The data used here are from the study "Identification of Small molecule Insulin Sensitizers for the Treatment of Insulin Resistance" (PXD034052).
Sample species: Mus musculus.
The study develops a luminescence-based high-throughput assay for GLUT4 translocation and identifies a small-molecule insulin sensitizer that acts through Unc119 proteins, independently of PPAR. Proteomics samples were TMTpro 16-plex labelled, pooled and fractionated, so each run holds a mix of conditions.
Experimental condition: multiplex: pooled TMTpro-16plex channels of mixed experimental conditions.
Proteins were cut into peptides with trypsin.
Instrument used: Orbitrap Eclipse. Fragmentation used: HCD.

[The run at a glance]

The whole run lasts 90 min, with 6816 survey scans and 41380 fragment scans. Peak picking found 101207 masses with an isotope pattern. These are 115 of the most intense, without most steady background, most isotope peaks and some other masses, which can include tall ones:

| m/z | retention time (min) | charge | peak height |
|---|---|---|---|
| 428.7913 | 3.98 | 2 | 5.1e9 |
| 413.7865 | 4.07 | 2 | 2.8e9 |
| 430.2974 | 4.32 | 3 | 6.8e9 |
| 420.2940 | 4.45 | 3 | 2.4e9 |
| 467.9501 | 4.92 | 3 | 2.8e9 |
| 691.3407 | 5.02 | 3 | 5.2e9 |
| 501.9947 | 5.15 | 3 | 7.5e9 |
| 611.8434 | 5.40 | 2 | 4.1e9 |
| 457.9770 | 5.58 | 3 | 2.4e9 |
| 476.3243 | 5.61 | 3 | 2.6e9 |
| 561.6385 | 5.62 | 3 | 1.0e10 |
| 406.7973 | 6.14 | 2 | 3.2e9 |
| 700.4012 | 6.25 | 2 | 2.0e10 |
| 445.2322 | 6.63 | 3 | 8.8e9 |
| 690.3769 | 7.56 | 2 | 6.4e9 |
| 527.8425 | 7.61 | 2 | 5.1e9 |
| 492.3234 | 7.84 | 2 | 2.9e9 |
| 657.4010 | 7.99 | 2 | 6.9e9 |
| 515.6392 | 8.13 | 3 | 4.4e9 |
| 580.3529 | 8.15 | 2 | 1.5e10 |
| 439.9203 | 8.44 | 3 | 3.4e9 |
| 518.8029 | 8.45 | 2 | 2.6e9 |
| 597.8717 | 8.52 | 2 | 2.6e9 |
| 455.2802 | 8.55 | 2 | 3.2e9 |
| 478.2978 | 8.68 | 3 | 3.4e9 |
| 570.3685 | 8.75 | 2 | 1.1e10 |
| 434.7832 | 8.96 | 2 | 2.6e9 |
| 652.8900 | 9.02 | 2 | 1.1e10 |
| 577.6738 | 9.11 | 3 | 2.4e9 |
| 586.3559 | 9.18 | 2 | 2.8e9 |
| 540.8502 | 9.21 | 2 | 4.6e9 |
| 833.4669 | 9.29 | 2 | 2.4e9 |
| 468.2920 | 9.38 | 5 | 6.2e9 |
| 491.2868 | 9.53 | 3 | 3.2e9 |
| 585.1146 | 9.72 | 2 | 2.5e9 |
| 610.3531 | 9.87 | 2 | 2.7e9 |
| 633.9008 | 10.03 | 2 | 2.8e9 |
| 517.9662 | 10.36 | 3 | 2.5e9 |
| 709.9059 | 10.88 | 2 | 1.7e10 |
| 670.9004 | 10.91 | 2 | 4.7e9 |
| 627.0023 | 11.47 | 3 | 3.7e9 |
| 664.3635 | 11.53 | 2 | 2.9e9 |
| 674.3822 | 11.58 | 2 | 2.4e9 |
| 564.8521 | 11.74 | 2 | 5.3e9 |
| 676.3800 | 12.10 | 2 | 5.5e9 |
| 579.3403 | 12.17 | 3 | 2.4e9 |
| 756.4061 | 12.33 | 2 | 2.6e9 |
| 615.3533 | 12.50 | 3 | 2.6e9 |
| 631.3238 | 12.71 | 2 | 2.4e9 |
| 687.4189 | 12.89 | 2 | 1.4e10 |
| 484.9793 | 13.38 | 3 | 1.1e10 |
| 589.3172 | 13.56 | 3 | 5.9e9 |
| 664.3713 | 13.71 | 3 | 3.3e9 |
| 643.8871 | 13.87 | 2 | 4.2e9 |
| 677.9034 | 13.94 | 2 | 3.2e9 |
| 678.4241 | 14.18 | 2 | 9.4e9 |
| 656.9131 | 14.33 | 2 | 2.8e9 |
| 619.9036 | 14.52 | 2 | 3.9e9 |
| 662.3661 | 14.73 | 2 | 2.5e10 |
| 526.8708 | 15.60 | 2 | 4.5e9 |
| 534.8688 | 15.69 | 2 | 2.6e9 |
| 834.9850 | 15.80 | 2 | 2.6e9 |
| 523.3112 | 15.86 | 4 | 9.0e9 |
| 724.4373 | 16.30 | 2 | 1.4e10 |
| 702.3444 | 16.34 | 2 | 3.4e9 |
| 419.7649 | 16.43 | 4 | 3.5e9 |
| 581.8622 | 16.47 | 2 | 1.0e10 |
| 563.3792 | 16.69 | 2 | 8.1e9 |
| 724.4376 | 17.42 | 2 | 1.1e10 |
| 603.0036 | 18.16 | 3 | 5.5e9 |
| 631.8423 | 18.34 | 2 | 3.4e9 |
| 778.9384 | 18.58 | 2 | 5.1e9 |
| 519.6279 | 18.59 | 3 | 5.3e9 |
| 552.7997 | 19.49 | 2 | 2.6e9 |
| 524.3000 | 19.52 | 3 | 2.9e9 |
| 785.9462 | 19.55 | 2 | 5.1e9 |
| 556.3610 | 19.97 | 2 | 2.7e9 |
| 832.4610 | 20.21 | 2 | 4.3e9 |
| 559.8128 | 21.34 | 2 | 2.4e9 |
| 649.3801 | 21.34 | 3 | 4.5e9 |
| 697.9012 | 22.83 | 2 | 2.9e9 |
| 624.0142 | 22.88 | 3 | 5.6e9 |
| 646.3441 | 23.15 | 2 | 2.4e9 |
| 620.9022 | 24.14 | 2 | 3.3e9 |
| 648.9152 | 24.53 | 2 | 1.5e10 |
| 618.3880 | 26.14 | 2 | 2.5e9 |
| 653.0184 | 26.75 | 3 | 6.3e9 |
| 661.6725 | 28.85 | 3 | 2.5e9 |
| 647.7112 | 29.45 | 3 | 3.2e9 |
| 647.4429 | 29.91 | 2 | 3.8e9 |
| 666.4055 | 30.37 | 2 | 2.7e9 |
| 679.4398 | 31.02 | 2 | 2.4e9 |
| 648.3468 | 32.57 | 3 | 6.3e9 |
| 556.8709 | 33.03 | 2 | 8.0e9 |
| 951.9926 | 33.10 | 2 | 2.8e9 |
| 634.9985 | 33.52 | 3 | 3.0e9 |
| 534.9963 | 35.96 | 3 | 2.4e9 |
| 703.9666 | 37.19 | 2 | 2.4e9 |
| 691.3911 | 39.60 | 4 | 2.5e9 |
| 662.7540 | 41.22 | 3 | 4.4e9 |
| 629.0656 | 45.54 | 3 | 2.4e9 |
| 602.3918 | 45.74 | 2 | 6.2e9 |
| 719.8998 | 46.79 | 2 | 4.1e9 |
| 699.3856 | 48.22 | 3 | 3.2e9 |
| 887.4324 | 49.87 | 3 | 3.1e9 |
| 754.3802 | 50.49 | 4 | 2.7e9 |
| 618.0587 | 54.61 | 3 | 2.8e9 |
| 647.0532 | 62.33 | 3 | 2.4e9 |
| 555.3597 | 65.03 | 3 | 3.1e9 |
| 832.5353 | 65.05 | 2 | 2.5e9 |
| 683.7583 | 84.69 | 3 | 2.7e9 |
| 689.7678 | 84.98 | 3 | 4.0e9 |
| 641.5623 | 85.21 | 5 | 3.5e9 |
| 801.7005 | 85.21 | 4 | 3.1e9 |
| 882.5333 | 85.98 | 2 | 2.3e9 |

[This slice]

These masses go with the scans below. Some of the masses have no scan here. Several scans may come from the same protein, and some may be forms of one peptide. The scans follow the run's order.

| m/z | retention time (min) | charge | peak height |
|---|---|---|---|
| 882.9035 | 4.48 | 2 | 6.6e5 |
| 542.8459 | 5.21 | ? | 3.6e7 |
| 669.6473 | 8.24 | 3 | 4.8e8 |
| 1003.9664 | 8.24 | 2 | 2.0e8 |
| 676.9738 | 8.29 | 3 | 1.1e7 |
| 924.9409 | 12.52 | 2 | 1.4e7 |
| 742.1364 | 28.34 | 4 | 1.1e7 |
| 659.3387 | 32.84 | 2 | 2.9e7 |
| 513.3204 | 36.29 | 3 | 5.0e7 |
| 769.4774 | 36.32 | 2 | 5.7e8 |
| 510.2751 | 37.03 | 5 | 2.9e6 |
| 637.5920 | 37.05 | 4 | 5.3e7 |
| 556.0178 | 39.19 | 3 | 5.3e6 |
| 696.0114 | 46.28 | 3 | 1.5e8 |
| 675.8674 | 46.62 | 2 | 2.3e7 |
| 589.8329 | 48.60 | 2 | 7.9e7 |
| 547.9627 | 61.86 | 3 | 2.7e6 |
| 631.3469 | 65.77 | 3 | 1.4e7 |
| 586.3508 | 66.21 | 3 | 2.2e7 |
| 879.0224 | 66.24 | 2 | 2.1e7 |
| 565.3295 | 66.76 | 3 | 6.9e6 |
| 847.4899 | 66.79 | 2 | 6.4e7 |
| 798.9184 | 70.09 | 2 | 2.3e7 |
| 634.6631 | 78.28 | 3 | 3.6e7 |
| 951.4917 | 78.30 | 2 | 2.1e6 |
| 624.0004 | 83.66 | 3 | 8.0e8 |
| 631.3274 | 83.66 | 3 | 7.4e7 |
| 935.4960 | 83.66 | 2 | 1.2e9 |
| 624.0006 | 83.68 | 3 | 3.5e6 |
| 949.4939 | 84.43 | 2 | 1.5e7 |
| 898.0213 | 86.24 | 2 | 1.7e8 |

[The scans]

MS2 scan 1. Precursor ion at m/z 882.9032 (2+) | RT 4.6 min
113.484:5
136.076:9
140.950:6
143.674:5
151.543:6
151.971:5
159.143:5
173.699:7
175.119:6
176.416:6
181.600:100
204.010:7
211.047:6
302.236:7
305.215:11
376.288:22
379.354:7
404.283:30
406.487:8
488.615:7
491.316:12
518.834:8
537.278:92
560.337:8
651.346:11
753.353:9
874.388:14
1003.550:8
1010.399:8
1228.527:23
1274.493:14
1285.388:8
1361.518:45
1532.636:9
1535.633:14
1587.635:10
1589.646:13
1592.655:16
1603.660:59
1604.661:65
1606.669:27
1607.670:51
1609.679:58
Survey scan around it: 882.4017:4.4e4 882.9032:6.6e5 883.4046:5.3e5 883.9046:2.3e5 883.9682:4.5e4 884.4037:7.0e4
First choice: (+304.21)-VSC(+57.02)SNC(+57.02)TDYQAR
How sure: near certain
Other possibilities: nothing close
Protein: Serine--tRNA ligase, cytoplasmic (Sars1, P26638)
Fragment matches:
  537.278 y4
  1361.518 y11
  404.283 b1
  1228.527 b8
  376.288 a1
  1274.493 y10
  874.388 parent-NH3 2+
  491.316 b2
  651.346 b3
  305.215 cleaved tag
  136.076 Y immonium
  753.353 y6
  1010.399 y8-NH3
  175.119 y1

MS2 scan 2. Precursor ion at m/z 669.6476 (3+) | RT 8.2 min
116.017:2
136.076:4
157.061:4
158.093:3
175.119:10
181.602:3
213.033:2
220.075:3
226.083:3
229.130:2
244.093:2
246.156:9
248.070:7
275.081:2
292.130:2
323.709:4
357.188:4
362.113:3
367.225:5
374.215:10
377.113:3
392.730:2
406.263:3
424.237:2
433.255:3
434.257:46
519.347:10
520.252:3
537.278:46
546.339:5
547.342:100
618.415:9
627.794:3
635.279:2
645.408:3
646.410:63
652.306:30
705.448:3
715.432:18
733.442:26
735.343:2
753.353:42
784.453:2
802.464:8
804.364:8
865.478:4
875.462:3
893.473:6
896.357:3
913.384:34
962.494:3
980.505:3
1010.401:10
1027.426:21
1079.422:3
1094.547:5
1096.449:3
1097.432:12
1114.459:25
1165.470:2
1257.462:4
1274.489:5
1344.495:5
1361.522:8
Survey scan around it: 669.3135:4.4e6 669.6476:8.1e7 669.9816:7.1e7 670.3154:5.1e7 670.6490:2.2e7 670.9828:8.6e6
Against scan 1, the neutral mass is about 242.13 Da heavier. Shared peaks include that scan's y1, y4, y6, y10 and y11. Moved by the same mass: scan 1's b1 to 646.410 (b3 here), b2 to 733.442 (b4 here), b3 to 893.473 (b5 here).
First choice: (+304.21)-ELVSC(+57.02)SNC(+57.02)TDYQAR
How sure: near certain
Other possibilities: nothing close
Protein: Serine--tRNA ligase, cytoplasmic (Sars1, P26638)
Fragment matches:
  547.342 b2
  646.410 b3
  434.257 b1
  537.278 y4
  753.353 y6
  913.384 y7
  652.306 y5
  733.442 b4
  1114.459 y9
  1027.426 y8
  715.432 b4-H2O
  1097.432 y9-NH3
  519.347 a2
  374.215 y3
  1010.401 y8-NH3
  175.119 y1
  246.156 y2
  618.415 a3
  1361.522 y11
  248.070 SC(+57.02) internal
  893.473 b5
  1344.495 y11-NH3
  1274.489 y10
  1094.547 b7
  865.478 a5
  136.076 Y immonium
  357.188 y3-NH3
  1257.462 y10-NH3
  406.263 a1
  962.494 b6-H2O
  875.462 b5-H2O
  980.505 b6
  520.252 y4-NH3
  220.075 SC(+57.02)-CO internal
  158.093 y1-NH3
  1096.449 y9-H2O
  377.113 C(+57.02)TD internal
  362.113 C(+57.02)SN internal
  896.357 y7-NH3
  705.448 a4
  292.130 YQ internal
  735.343 y6-H2O
  635.279 y5-NH3
  229.130 y2-NH3
  275.081 NC(+57.02) internal

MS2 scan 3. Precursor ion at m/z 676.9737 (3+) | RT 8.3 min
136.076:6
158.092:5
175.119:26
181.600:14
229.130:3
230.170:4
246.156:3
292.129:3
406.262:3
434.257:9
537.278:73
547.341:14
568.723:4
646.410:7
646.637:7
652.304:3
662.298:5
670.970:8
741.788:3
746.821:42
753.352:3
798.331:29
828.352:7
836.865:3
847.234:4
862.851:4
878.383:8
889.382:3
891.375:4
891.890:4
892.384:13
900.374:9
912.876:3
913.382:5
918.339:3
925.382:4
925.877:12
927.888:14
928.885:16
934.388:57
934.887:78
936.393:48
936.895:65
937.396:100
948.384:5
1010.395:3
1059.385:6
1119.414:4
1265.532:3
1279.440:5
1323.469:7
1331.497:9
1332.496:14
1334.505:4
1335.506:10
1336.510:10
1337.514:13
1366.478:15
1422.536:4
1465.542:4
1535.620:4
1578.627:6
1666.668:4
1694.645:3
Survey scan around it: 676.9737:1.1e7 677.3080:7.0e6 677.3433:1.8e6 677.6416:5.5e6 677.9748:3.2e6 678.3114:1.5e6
First choice: no reliable match

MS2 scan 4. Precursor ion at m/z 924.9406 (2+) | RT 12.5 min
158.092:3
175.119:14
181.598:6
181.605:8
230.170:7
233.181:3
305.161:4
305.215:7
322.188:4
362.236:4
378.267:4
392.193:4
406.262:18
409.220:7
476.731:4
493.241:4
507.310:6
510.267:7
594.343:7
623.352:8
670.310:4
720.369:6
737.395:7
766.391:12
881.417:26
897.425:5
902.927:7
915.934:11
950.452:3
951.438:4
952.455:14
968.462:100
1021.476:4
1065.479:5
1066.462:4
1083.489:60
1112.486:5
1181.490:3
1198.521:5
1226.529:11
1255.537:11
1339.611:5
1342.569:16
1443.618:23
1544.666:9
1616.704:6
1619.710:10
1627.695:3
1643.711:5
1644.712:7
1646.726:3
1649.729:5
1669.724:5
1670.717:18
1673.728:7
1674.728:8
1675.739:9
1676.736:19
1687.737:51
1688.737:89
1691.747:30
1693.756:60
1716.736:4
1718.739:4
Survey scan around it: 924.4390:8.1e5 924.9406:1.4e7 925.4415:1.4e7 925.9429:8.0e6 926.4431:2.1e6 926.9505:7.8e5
First choice: (+304.21)-TTSGDDAC(+57.02)NLTSFR
How sure: near certain
Other possibilities: nothing close
Protein: Dedicator of cytokinesis protein 7 (Dock7, Q8R1A4)
Fragment matches:
  968.462 y8
  1083.489 y9
  881.417 b6
  1443.618 y13
  406.262 b1
  1342.569 y12
  175.119 y1
  952.455 b7
  766.391 b5
  915.934 parent-H2O 2+
  1226.529 b9
  1255.537 y11
  623.352 y5
  510.267 y4
  409.220 y3
  305.215 cleaved tag
  737.395 y6
  594.343 b3
  507.310 b2
  720.369 y6-NH3
  1112.486 b8
  1198.521 y10
  1339.611 b10
  897.425 y7
  1065.479 y9-H2O
  378.267 a1
  305.161 y2-NH3
  1066.462 y9-NH3
  392.193 y3-NH3
  493.241 y4-NH3
  322.188 y2
  951.438 y8-NH3
  1181.490 y10-NH3
  158.092 y1-NH3
  950.452 y8-H2O

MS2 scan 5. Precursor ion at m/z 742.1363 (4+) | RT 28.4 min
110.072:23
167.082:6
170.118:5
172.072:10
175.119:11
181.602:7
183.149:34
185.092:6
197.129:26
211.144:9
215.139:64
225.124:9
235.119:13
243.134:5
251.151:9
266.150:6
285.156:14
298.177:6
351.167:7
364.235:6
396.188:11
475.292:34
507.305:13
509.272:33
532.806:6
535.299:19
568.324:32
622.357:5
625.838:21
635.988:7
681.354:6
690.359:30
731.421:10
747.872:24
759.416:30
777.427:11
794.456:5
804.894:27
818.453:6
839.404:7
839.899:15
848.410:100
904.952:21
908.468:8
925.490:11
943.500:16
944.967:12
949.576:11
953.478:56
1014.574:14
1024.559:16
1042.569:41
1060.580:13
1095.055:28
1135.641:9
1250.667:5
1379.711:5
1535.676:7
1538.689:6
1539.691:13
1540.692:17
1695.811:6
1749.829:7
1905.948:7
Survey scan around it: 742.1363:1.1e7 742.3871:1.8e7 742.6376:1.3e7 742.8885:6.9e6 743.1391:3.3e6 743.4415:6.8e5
First choice: EIGNLLHPSVPISNDEDADNK(+304.21)VER
How sure: near certain
Other possibilities: nothing close
Protein: Serine--tRNA ligase, cytoplasmic (Sars1, P26638)
Fragment matches:
  848.410 y12 2+
  215.139 a2
  953.478 y14 2+
  1042.569 b10-H2O
  183.149 PI-CO internal
  475.292 y5 2+
  509.272 b5-H2O
  568.324 y7 2+
  759.416 b7-H2O
  690.359 y9 2+
  1095.055 y17 2+
  804.894 y11 2+
  197.129 VP internal
  747.872 y10 2+
  110.072 H immonium
  625.838 y8 2+
  904.952 y13 2+
  943.500 b9-H2O
  839.899 y12-NH3 2+
  285.156 IGN internal
  1060.580 b10
  235.119 HP internal
  944.967 y14-NH3 2+
  175.119 y1
  777.427 b7
  949.576 y5
  396.188 b4-H2O
  172.072 GN internal
  251.151 LH internal
  1135.641 y7
  211.144 PI internal
  225.124 b2-H2O
  908.468 y22 3+
  1905.948 y14
  635.988 y14 3+
  839.404 y12-H2O 2+
  167.082 PS-H2O internal
  1695.811 y12
  532.806 y6 2+
  298.177 PIS internal
  185.092 PS internal
  681.354 y9-H2O 2+
  364.235 LLH internal
  622.357 b6-H2O
  1379.711 y9
  243.134 b2
  1250.667 y8

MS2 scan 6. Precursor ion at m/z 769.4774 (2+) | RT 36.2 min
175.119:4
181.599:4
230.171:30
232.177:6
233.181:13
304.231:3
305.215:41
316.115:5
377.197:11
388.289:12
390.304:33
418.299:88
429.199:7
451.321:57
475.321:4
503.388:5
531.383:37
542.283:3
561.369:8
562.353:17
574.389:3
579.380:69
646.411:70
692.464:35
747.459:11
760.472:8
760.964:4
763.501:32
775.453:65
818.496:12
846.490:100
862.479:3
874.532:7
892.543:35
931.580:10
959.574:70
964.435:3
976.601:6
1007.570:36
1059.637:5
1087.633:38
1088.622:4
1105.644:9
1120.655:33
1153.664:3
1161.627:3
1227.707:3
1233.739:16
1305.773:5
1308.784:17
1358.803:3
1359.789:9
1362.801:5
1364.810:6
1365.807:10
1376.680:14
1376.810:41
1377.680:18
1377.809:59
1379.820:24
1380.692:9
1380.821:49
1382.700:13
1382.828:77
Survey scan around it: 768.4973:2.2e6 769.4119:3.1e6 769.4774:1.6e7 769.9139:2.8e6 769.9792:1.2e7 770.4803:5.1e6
First choice: (+304.21)-LIDEAIQK(+304.21)
How sure: near certain
Other possibilities: nothing close
Protein: Serine--tRNA ligase, cytoplasmic (Sars1, P26638)
Fragment matches:
  846.490 b5
  418.299 b1
  959.574 b6
  646.411 b3
  579.380 y2
  775.453 b4
  451.321 y1
  305.215 cleaved tag
  1087.633 b7
  531.383 b2
  1007.570 y6
  892.543 y5
  692.464 y3
  1120.655 y7
  390.304 a1
  763.501 y4
  562.353 y2-NH3
  818.496 a5
  747.459 a4
  931.580 a6
  760.472 parent-H2O 2+
  561.369 y2-H2O
  874.532 y5-H2O
  429.199 IDEA internal
  503.388 a2
  316.115 DEA internal
  1059.637 a7
  760.964 parent-NH3 2+

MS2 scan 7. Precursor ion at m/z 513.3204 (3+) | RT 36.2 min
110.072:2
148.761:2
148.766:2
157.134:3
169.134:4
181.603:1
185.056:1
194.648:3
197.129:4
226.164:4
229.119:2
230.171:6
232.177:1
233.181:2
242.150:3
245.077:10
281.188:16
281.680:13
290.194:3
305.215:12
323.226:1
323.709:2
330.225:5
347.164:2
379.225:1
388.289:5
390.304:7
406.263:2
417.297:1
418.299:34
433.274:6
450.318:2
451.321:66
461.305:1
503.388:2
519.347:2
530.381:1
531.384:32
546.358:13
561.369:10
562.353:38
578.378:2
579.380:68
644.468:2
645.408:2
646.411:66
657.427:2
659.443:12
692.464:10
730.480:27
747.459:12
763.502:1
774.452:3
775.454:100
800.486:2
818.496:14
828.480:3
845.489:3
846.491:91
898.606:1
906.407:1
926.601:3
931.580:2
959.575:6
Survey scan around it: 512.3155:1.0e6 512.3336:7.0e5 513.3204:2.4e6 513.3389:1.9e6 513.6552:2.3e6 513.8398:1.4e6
The same neutral mass as scan 6, at another charge and at about the same time. Shared peaks include scan 6's b3, b4, b5, b6, y1, y2, y3 and y4.
First choice: (+304.21)-LIDEAIQK(+304.21)
How sure: near certain
Other possibilities: nothing close
Protein: Serine--tRNA ligase, cytoplasmic (Sars1, P26638)
Fragment matches:
  775.454 b4
  846.491 b5
  579.380 y2
  451.321 y1
  646.411 b3
  562.353 y2-NH3
  418.299 b1
  531.384 b2
  818.496 a5
  281.680 y2-NH3 2+
  747.459 a4
  305.215 cleaved tag
  692.464 y3
  245.077 DE internal
  561.369 y2-H2O
  390.304 a1
  959.575 b6
  226.164 y1 2+
  290.194 y2 2+
  828.480 b5-H2O
  242.150 IQ internal
  229.119 ID internal
  503.388 a2
  931.580 a6
  763.502 y4

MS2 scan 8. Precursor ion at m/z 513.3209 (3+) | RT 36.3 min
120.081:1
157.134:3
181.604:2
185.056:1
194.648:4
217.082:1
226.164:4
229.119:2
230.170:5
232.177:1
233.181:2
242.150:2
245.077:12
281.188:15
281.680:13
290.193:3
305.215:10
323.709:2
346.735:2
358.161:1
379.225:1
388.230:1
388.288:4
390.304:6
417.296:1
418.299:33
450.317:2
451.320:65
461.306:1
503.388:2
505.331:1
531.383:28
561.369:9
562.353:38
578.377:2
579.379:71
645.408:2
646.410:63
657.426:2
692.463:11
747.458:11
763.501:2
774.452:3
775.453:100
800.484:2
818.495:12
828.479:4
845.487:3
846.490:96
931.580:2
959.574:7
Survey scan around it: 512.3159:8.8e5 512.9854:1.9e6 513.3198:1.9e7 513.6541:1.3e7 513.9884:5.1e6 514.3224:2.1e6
The same neutral mass as scan 6, at another charge and at about the same time. Recurring here: that scan's b3, b4, b5, b6, y1, y2, y3 and y4.
First choice: (+304.21)-LIDEAIQK(+304.21)
How sure: near certain
Other possibilities: nothing close
Protein: Serine--tRNA ligase, cytoplasmic (Sars1, P26638)
Fragment matches:
  775.453 b4
  846.490 b5
  579.379 y2
  451.320 y1
  646.410 b3
  562.353 y2-NH3
  418.299 b1
  531.383 b2
  281.680 y2-NH3 2+
  818.495 a5
  245.077 DE internal
  692.463 y3
  747.458 a4
  305.215 cleaved tag
  561.369 y2-H2O
  959.574 b6
  390.304 a1
  226.164 y1 2+
  828.479 b5-H2O
  290.193 y2 2+
  242.150 IQ internal
  229.119 ID internal
  931.580 a6
  503.388 a2
  346.735 y3 2+
  763.501 y4
  358.161 IDE internal
  217.082 DE-CO internal

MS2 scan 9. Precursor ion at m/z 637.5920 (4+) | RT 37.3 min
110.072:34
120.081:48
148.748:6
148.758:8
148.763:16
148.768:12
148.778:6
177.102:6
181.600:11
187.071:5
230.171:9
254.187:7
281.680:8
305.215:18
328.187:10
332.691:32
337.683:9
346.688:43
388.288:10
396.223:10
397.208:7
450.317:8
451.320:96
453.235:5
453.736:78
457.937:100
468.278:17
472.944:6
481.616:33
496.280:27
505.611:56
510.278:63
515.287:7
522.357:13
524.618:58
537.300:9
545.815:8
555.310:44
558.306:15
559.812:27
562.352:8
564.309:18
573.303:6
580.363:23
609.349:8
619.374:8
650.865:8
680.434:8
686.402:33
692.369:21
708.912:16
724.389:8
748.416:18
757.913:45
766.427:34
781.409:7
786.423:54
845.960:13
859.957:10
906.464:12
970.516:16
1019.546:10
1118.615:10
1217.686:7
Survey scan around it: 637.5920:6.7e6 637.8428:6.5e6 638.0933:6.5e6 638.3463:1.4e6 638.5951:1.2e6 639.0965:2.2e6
First choice: (+304.21)-YSHVNLVVM(+15.99)VDGFEGEK(+304.21)
How sure: near certain
Other possibilities: nothing close
Protein: a variant or close relative of Serine--tRNA ligase, cytoplasmic (Sars1, P26638)
Fragment matches:
  451.320 y1
  120.081 F immonium
  555.310 b2
  346.688 b3 2+
  110.072 H immonium
  766.427 y4
  580.363 y2
  692.369 b3
  305.215 cleaved tag
  748.416 y4-H2O
  468.278 b1
  970.516 y6
  396.223 b4 2+
  537.300 b2-H2O
  337.683 b3-H2O 2+
  562.352 y2-H2O
  619.374 y3-H2O
  281.680 y2-H2O 2+

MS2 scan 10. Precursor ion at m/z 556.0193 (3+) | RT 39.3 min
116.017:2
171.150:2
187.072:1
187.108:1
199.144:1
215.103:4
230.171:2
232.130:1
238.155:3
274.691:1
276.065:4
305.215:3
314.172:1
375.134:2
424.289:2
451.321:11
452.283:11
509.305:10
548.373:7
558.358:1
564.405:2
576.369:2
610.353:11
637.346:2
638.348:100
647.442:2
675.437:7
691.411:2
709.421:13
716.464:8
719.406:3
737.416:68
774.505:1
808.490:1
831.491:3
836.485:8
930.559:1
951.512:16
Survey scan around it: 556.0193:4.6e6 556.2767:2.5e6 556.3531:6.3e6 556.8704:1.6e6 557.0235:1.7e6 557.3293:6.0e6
First choice: (+304.21)-ALSVVSSAVPK(+304.21)
How sure: very likely
Other possibilities: nothing close
Protein: GPI inositol-deacylase (Pgap1, Q3UUQ7)
Fragment matches:
  451.321 y1
  548.373 y2
  675.437 b4
  305.215 cleaved tag
  647.442 y3
  576.369 b3
  558.358 b3-H2O
  930.559 b7-H2O
  274.691 y2 2+
  774.505 b5

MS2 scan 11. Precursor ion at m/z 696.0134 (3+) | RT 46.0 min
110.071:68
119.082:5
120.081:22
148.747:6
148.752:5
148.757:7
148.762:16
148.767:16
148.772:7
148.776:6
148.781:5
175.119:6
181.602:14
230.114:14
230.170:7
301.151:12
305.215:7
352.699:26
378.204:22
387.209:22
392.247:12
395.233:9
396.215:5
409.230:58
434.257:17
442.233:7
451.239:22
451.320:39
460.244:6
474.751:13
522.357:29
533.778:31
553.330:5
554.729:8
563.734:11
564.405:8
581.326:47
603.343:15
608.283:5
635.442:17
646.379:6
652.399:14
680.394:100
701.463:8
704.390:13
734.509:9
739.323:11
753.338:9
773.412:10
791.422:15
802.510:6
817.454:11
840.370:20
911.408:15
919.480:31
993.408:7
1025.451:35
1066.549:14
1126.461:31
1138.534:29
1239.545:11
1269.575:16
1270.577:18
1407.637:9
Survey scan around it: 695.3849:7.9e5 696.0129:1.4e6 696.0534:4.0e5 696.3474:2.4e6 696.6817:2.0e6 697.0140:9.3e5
First choice: (+304.21)-EFVHMLNATMC(+57.02)ATTR
How sure: near certain
Other possibilities: nothing close
Protein: Serine--tRNA ligase, cytoplasmic (Sars1, P26638)
Fragment matches:
  680.394 b3
  110.071 H immonium
  409.230 b4 2+
  581.326 b2
  1025.451 y9
  1138.534 y10
  120.081 F immonium
  840.370 y7
  1270.577 y11 isotope
  434.257 b1
  1269.575 y11
  911.408 y8
  652.399 a3
  474.751 b5 2+
  739.323 y6
  817.454 b4
  305.215 cleaved tag
  175.119 y1
  553.330 a2
  608.283 y5

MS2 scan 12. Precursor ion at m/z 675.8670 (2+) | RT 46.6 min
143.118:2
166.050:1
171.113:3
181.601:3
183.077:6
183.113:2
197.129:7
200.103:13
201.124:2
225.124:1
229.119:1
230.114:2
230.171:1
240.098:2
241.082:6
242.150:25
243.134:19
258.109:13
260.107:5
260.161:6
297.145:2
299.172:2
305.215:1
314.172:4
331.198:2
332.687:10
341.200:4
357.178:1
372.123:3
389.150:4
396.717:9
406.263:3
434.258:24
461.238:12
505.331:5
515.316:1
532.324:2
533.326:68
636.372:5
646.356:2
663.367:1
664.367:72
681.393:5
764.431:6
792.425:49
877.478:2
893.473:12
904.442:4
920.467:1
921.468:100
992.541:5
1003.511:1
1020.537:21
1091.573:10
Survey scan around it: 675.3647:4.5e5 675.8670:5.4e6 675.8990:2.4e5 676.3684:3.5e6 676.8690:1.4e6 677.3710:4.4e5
First choice: (+304.21)-EVMQEVAQL
How sure: near certain
Other possibilities: nothing close
Protein: Serine--tRNA ligase, cytoplasmic (Sars1, P26638)
Fragment matches:
  921.468 b5
  664.367 b3
  533.326 b2
  792.425 b4
  242.150 y2-H2O
  434.258 b1
  1020.537 b6
  243.134 y2-NH3
  200.103 AQ internal
  258.109 QE internal
  893.473 a5
  1091.573 b7
  260.161 y2
  764.431 a4
  992.541 a6
  505.331 a2
  636.372 a3
  260.107 MQ internal
  314.172 y3-NH3
  904.442 b5-NH3
  389.150 MQE internal
  171.113 VA internal
  406.263 a1
  240.098 QE-H2O internal
  331.198 y3
  143.118 VA-CO internal
  646.356 b3-H2O
  201.124 EV-CO internal
  299.172 VAQ internal
  230.114 QE-CO internal
  229.119 EV internal
  305.215 cleaved tag
  515.316 b2-H2O
  1003.511 b6-NH3
  357.178 QEV internal

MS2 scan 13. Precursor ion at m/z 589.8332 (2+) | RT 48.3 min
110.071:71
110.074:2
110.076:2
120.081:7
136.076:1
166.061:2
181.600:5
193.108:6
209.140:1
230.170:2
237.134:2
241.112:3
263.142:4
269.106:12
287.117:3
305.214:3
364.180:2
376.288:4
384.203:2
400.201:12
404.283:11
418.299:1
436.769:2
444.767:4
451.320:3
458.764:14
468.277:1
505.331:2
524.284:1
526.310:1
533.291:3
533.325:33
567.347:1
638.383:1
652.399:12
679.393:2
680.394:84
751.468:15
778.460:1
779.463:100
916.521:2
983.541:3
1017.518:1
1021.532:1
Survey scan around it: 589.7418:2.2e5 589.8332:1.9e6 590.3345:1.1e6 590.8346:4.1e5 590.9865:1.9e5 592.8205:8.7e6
First choice: (+304.21)-VEFVHML
How sure: near certain
Other possibilities: nothing close
Protein: Serine--tRNA ligase, cytoplasmic (Sars1, P26638)
Fragment matches:
  779.463 b4
  680.394 b3
  110.071 H immonium
  533.325 b2
  751.468 a4
  458.764 b5 2+
  400.201 y3
  652.399 a3
  269.106 HM internal
  404.283 b1
  120.081 F immonium
  263.142 y2
  376.288 a1
  241.112 HM-CO internal
  305.214 cleaved tag
  237.134 VH internal
  505.331 a2
  916.521 b5
  384.203 FVH internal
  524.284 b6 2+
  209.140 VH-CO internal

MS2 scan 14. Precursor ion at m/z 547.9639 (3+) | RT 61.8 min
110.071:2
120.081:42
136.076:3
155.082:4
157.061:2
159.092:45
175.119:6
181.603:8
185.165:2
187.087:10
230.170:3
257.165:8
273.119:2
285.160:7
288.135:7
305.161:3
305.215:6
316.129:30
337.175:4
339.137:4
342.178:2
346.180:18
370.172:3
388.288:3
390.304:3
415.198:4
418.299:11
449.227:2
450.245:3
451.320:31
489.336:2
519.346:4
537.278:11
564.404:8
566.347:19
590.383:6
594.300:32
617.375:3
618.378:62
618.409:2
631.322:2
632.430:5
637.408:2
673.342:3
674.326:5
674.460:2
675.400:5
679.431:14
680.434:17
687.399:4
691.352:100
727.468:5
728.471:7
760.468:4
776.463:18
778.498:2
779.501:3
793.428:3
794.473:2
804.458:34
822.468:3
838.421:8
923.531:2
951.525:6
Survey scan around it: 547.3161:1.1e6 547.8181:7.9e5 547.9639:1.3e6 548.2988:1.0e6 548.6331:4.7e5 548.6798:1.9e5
First choice: (+304.21)-LEAWFPGSGAFR
How sure: near certain
Other possibilities: nothing close
Protein: Serine--tRNA ligase, cytoplasmic (Sars1, P26638)
Fragment matches:
  691.352 y7
  618.378 b3
  159.092 W immonium
  120.081 F immonium
  804.458 b4
  594.300 y6
  776.463 a4
  346.180 y7 2+
  418.299 b1
  537.278 y5
  838.421 y8
  305.215 cleaved tag
  590.383 a3
  951.525 b5
  175.119 y1
  674.326 y7-NH3
  337.175 y7-H2O 2+
  519.346 a2
  155.082 PG internal
  390.304 a1
  370.172 PGSGA internal
  450.245 y4
  673.342 y7-H2O
  305.161 y2-NH3
  923.531 a5
  273.119 GSGA internal

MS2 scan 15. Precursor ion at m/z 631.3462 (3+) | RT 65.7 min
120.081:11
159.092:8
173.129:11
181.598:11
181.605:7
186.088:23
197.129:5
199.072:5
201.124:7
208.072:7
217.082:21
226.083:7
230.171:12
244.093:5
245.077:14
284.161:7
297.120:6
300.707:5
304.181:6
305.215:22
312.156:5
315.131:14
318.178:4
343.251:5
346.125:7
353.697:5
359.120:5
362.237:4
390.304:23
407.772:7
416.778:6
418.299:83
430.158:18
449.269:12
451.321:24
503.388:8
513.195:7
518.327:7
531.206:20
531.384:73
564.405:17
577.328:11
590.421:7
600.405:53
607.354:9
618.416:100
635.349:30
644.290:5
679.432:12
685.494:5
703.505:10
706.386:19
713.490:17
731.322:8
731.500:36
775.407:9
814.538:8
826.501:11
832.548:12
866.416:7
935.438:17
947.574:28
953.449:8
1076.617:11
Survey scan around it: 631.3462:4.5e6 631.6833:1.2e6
First choice: (+304.21)-GSWAC(+57.02)SIFDLK(+304.21)
How sure: near certain
Other possibilities: nothing close
Protein: Dedicator of cytokinesis protein 7 (Dock7, Q8R1A4)
Fragment matches:
  635.349 b3
  451.321 y1
  305.215 cleaved tag
  706.386 b4
  564.405 y2
  935.438 b6-H2O
  449.269 b2
  679.432 y3
  826.501 y4
  120.081 F immonium
  607.354 a3
  953.449 b6
  159.092 W immonium
  866.416 b5
  362.237 b1

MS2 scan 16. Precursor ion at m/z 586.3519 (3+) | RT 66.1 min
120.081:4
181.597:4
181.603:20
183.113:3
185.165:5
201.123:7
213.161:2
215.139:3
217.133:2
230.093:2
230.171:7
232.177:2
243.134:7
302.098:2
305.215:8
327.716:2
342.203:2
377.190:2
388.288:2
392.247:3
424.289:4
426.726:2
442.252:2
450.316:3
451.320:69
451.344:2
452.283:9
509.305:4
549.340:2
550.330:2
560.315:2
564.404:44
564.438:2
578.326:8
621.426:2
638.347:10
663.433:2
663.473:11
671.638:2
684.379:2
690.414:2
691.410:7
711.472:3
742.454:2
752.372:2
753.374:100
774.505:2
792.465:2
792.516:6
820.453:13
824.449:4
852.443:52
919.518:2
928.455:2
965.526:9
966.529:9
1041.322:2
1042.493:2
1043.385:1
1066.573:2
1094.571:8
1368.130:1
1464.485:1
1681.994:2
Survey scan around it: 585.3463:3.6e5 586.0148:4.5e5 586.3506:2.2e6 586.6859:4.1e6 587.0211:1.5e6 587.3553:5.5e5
First choice: (+304.21)-FGEDVLEVIK(+304.21)
How sure: near certain
Other possibilities: nothing close
Protein: Dedicator of cytokinesis protein 7 (Dock7, Q8R1A4)
Fragment matches:
  753.374 b4
  451.320 y1
  852.443 b5
  564.404 y2
  663.473 y3
  638.347 b3
  452.283 b1
  966.529 b6 isotope
  965.526 b6
  1094.571 b7
  305.215 cleaved tag
  243.134 LE internal
  792.516 y4
  185.165 VL-CO internal
  824.449 a5
  120.081 F immonium
  509.305 b2
  424.289 a1
  215.139 LE-CO internal
  1066.573 a7
  774.505 y4-H2O
  213.161 VL internal
  342.203 VLE internal
  302.098 GED internal

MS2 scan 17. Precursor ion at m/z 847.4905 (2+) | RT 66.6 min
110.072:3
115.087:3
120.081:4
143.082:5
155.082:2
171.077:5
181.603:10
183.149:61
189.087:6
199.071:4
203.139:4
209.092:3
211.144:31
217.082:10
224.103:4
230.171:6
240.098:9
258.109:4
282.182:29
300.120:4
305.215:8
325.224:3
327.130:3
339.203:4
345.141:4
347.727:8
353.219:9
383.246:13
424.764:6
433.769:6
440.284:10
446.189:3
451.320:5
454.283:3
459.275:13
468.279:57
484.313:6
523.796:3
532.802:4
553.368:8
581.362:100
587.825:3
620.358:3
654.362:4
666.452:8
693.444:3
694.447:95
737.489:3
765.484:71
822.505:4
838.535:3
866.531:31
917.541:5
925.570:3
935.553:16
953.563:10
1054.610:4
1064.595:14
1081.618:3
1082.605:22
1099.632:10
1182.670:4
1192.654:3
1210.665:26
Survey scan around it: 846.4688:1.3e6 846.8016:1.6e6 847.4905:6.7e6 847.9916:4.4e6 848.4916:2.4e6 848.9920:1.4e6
First choice: (+304.21)-YLIATSEQPIAAL
How sure: near certain
Other possibilities: nothing close
Protein: Serine--tRNA ligase, cytoplasmic (Sars1, P26638)
Fragment matches:
  581.362 b2
  694.447 b3
  765.484 b4
  183.149 PI-CO internal
  468.279 b1
  866.531 b5
  211.144 PI internal
  282.182 PIA internal
  1210.665 b8
  1082.605 b7
  935.553 b6-H2O
  1064.595 b7-H2O
  217.082 SE internal
  440.284 a1
  953.563 b6
  240.098 EQ-H2O internal
  353.219 PIAA internal
  553.368 a2
  666.452 a3
  305.215 cleaved tag
  189.087 TS internal
  484.313 y5
  171.077 TS-H2O internal
  143.082 AA internal
  345.141 SEQ internal
  199.071 SE-H2O internal
  1182.670 a8
  203.139 y2
  1054.610 a7
  258.109 EQ internal
  339.203 QPI internal
  838.535 a5
  446.189 TSEQ internal
  115.087 AA-CO internal
  327.130 SEQ-H2O internal
  1192.654 b8-H2O
  925.570 a6
  737.489 a4

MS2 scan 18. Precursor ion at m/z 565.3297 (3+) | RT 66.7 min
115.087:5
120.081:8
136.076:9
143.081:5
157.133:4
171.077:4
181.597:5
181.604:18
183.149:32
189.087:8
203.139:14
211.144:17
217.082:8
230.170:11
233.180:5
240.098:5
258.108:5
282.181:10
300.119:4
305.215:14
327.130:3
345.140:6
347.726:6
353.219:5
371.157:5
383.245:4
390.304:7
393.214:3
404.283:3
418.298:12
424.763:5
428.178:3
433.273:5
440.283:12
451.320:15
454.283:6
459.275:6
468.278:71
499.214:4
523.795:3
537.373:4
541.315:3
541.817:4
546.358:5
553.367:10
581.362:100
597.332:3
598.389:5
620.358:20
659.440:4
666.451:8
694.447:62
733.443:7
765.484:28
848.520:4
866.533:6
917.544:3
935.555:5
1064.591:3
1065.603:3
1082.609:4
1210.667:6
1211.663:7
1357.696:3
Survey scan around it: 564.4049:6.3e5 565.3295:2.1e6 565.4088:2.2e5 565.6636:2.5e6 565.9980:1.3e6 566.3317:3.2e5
Same neutral mass as scan 17, at another charge and at about the same time. Shared peaks include that scan's b1, b2, b3, b4, b5, b7, b8 and y2.
First choice: (+304.21)-YLIATSEQPIAAL
How sure: near certain
Other possibilities: nothing close
Protein: Serine--tRNA ligase, cytoplasmic (Sars1, P26638)
Fragment matches:
  581.362 b2
  468.278 b1
  694.447 b3
  183.149 PI-CO internal
  765.484 b4
  211.144 PI internal
  203.139 y2
  305.215 cleaved tag
  440.283 a1
  553.367 a2
  282.181 PIA internal
  136.076 Y immonium
  666.451 a3
  217.082 SE internal
  189.087 TS internal
  1211.663 b8 isotope
  866.533 b5
  1210.667 b8
  345.140 SEQ internal
  240.098 EQ-H2O internal
  143.081 AA internal
  353.219 PIAA internal
  935.555 b6-H2O
  258.108 EQ internal
  115.087 AA-CO internal
  171.077 TS-H2O internal
  1082.609 b7
  848.520 b5-H2O
  1065.603 b7-H2O isotope
  1064.591 b7-H2O
  327.130 SEQ-H2O internal

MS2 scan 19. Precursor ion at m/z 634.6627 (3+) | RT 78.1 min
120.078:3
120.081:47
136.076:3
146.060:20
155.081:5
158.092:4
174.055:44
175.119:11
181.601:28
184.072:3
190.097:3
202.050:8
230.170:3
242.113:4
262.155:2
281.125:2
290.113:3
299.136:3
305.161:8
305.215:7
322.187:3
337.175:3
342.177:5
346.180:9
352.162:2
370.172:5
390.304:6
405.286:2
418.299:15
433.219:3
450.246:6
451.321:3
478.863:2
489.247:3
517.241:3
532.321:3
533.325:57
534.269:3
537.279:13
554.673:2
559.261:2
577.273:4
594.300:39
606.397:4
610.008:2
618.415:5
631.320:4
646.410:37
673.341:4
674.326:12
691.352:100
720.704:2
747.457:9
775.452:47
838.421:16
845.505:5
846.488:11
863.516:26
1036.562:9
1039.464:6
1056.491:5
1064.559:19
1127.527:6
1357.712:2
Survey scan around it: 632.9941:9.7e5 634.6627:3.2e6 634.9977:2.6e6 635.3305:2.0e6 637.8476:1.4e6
Against scan 14, this peptide measures about 260.10 Da heavier. Recurring here: that scan's b1, y1, y4, y5, y6, y7, y7 2+ and y8. Shifted by that mass: that scan's b4 to 1064.559 (b6 here).
First choice: (+304.21)-LDLEAW(+31.99)FPGSGAFR
How sure: very likely
Other possibilities: nothing close
Protein: Serine--tRNA ligase, cytoplasmic (Sars1, P26638)
Fragment matches:
  691.352 y7
  533.325 b2
  120.081 F immonium
  775.452 b4
  594.300 y6
  646.410 b3
  1064.559 b6
  838.421 y8
  418.299 b1
  537.279 y5
  674.326 y7-NH3
  175.119 y1
  846.488 b5
  747.457 a4
  1036.562 a6
  346.180 y7 2+
  305.161 y2-NH3
  305.215 cleaved tag
  1039.464 y9-NH3
  450.246 y4
  390.304 a1
  1127.527 y10
  370.172 PGSGA internal
  155.081 PG internal
  1056.491 y9
  618.415 a3
  673.341 y7-H2O
  158.092 y1-NH3
  577.273 y6-NH3
  242.113 PGS internal
  337.175 y7-H2O 2+
  433.219 y4-NH3
  517.241 PGSGAF internal
  322.187 y2
  290.113 AW(+31.99) internal
  299.136 PGSG internal

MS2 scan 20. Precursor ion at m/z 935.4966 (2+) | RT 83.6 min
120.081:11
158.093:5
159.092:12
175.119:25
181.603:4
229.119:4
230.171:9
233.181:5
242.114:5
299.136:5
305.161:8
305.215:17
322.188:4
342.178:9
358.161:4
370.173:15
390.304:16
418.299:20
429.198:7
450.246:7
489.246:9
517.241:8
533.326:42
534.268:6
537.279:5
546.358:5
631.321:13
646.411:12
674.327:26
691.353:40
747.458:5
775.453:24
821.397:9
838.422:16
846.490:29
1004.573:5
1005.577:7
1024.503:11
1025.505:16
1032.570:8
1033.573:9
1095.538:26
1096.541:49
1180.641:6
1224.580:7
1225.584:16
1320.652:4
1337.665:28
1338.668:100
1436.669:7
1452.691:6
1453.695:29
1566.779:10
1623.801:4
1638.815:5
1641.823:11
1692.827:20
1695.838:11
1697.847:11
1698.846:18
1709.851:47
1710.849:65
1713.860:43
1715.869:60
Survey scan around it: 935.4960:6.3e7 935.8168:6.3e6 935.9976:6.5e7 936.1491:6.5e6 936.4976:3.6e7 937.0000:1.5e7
Against scan 19, this peptide measures about 31.99 Da lighter. The peaks in common include that scan's b4, b5, y1, y2, y4, y5, y7 and y8. Shifted by that mass: that scan's b6 to 1032.570, y9 to 1024.503, y10 to 1095.538.
First choice: (+304.21)-LDLEAWFPGSGAFR
How sure: near certain
Other possibilities: nothing close
Protein: Serine--tRNA ligase, cytoplasmic (Sars1, P26638)
Fragment matches:
  533.326 b2
  691.353 y7
  846.490 b5
  1337.665 y12
  674.327 y7-NH3
  1095.538 y10
  175.119 y1
  775.453 b4
  418.299 b1
  305.215 cleaved tag
  390.304 a1
  838.422 y8
  370.173 PGSGA internal
  159.092 W immonium
  646.411 b3
  120.081 F immonium
  1024.503 y9
  821.397 y8-NH3
  1033.573 b6 isotope
  517.241 PGSGAF internal
  1032.570 b6
  305.161 y2-NH3
  450.246 y4
  1224.580 y11
  429.198 DLEA internal
  1452.691 y13
  1004.573 a6
  158.093 y1-NH3
  747.458 a4
  299.136 PGSG internal
  242.114 PGS internal
  537.279 y5
  322.188 y2
  358.161 DLE internal

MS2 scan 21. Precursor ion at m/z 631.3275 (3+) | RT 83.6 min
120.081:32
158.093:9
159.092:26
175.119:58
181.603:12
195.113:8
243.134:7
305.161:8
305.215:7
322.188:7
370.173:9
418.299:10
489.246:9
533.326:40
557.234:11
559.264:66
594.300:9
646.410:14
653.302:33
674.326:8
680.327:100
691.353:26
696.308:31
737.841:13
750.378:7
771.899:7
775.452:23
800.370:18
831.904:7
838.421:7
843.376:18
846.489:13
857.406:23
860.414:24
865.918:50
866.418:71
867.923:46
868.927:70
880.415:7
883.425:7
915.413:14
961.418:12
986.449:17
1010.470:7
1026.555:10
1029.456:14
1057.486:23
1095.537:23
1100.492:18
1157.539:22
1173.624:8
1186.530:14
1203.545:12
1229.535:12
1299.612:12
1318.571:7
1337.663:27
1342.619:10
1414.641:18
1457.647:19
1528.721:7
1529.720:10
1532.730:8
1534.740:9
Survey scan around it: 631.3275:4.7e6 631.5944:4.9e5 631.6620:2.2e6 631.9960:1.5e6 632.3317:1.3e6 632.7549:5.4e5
First choice: not identified

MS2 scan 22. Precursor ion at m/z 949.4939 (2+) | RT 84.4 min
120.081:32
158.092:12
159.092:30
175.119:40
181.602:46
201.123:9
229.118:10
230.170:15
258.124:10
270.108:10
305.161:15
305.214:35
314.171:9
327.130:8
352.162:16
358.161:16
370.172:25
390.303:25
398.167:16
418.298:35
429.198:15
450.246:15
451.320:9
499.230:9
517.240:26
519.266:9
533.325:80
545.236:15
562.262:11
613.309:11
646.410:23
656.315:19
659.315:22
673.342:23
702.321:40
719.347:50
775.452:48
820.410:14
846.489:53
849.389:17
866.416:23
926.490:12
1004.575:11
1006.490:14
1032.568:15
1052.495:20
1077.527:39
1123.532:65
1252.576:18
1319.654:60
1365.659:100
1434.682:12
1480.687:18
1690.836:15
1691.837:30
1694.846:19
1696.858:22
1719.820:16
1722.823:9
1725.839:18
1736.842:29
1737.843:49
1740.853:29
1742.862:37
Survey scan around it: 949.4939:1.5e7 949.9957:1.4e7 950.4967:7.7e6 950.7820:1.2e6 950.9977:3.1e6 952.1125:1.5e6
Against scan 20, this peptide measures about 27.99 Da heavier. Recurring here: that scan's b1, b2, b3, b4, b5, b6, y1 and y4. Moved by the same mass: scan 20's y7 to 719.347, y8 to 866.416, y9 to 1052.495, y10 to 1123.532, y11 to 1252.576.
First choice: (+304.21)-LDLEAWFPGS(+27.99)GAFR
How sure: very likely
Other possibilities: nothing close
Protein: Serine--tRNA ligase, cytoplasmic (Sars1, P26638)
Fragment matches:
  1365.659 y12
  533.325 b2
  1123.532 y10
  846.489 b5
  719.347 y7
  775.452 b4
  175.119 y1
  702.321 y7-NH3
  418.298 b1
  305.214 cleaved tag
  120.081 F immonium
  159.092 W immonium
  390.303 a1
  866.416 y8
  646.410 b3
  1052.495 y9
  1252.576 y11
  1480.687 y13
  849.389 y8-NH3
  398.167 PGS(+27.99)GA internal
  358.161 DLE internal
  305.161 y2-NH3
  429.198 DLEA internal
  1032.568 b6
  450.246 y4
  545.236 PGS(+27.99)GAF internal
  158.092 y1-NH3
  1004.575 a6
  270.108 PGS(+27.99) internal
  258.124 AW internal
  229.118 DL internal
  201.123 DL-CO internal
  314.171 LEA internal
  327.130 PGS(+27.99)G internal

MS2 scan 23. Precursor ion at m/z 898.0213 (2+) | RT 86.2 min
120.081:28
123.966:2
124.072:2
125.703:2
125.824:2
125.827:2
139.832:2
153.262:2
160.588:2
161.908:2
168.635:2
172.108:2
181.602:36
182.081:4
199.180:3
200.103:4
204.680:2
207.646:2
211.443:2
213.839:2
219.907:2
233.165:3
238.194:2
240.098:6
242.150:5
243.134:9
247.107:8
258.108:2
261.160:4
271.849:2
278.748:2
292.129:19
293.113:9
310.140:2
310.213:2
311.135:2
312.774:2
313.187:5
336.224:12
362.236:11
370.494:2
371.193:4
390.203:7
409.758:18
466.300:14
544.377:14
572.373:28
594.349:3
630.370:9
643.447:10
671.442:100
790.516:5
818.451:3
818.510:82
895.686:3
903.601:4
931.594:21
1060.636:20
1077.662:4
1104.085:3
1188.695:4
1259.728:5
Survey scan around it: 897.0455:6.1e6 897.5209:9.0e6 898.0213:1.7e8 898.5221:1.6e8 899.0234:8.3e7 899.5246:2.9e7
First choice: (+304.21)-GPLVFLEQALIQY
How sure: near certain
Other possibilities: nothing close
Protein: Serine--tRNA ligase, cytoplasmic (Sars1, P26638)
Fragment matches:
  671.442 b4
  818.510 b5
  572.373 b3
  120.081 F immonium
  931.594 b6
  1060.636 b7
  292.129 y2-H2O
  544.377 a3
  362.236 b1
  643.447 a4
  293.113 y2-NH3
  243.134 LE internal
  390.203 FLE internal
  240.098 EQ-H2O internal
  790.516 a5
  1259.728 b9
  242.150 IQ internal
  313.187 QAL internal
  371.193 LEQ internal
  182.081 y1
  1188.695 b8
  261.160 FL internal
  200.103 QA internal
  903.601 a6
  233.165 FL-CO internal
  172.108 QA-CO internal
  258.108 EQ internal
  310.213 PLV internal
  310.140 y2

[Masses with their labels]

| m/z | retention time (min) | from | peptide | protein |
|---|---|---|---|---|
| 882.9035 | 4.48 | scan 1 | (+304.21)-VSC(+57.02)SNC(+57.02)TDYQAR | Sars1 |
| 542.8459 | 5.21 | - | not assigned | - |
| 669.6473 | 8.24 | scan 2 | (+304.21)-ELVSC(+57.02)SNC(+57.02)TDYQAR | Sars1 |
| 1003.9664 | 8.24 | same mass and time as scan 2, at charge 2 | (+304.21)-ELVSC(+57.02)SNC(+57.02)TDYQAR | Sars1 |
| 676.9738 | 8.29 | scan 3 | not assigned | - |
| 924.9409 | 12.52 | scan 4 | (+304.21)-TTSGDDAC(+57.02)NLTSFR | Dock7 |
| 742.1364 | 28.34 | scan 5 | EIGNLLHPSVPISNDEDADNK(+304.21)VER | Sars1 |
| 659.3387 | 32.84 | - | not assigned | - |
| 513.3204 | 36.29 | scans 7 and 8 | (+304.21)-LIDEAIQK(+304.21) | Sars1 |
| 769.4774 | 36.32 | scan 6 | (+304.21)-LIDEAIQK(+304.21) | Sars1 |
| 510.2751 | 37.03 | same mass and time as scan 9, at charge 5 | (+304.21)-YSHVNLVVM(+15.99)VDGFEGEK(+304.21) | a variant or close relative of Sars1 |
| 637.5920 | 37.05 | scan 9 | (+304.21)-YSHVNLVVM(+15.99)VDGFEGEK(+304.21) | a variant or close relative of Sars1 |
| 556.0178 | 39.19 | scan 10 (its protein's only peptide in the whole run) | (+304.21)-ALSVVSSAVPK(+304.21) | Pgap1 (rests on one peptide) |
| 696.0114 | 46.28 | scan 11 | (+304.21)-EFVHMLNATMC(+57.02)ATTR | Sars1 |
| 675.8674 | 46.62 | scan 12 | (+304.21)-EVMQEVAQL | Sars1 |
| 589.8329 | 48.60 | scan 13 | (+304.21)-VEFVHML | Sars1 |
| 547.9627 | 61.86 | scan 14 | (+304.21)-LEAWFPGSGAFR | Sars1 |
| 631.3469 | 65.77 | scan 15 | (+304.21)-GSWAC(+57.02)SIFDLK(+304.21) | Dock7 |
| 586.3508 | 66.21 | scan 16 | (+304.21)-FGEDVLEVIK(+304.21) | Dock7 |
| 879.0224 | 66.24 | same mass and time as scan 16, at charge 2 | (+304.21)-FGEDVLEVIK(+304.21) | Dock7 |
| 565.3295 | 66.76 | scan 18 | (+304.21)-YLIATSEQPIAAL | Sars1 |
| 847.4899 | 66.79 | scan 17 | (+304.21)-YLIATSEQPIAAL | Sars1 |
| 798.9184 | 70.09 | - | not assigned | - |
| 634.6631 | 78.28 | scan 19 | (+304.21)-LDLEAW(+31.99)FPGSGAFR | Sars1 |
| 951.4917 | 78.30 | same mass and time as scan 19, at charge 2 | (+304.21)-LDLEAW(+31.99)FPGSGAFR | Sars1 |
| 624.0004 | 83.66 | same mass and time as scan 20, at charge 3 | (+304.21)-LDLEAWFPGSGAFR | Sars1 |
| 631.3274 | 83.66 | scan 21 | not assigned | - |
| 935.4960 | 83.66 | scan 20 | (+304.21)-LDLEAWFPGSGAFR | Sars1 |
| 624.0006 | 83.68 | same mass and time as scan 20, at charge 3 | (+304.21)-LDLEAWFPGSGAFR | Sars1 |
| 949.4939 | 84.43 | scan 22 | (+304.21)-LDLEAWFPGS(+27.99)GAFR | Sars1 |
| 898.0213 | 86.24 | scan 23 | (+304.21)-GPLVFLEQALIQY | Sars1 |

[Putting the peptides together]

- Scans 1, 2, 5, 6, 7, 8, 9, 11, 12, 13, 14, 17, 18, 19, 20, 22 and 23: 12 peptides of Serine--tRNA ligase, cytoplasmic (Sars1, P26638) or of its close relatives.
- Scans 4, 15 and 16: 3 peptides of Dedicator of cytokinesis protein 7 (Dock7, Q8R1A4). These scans cover residues 189-199, 450-463 and 1875-1884 of its 2130 residues.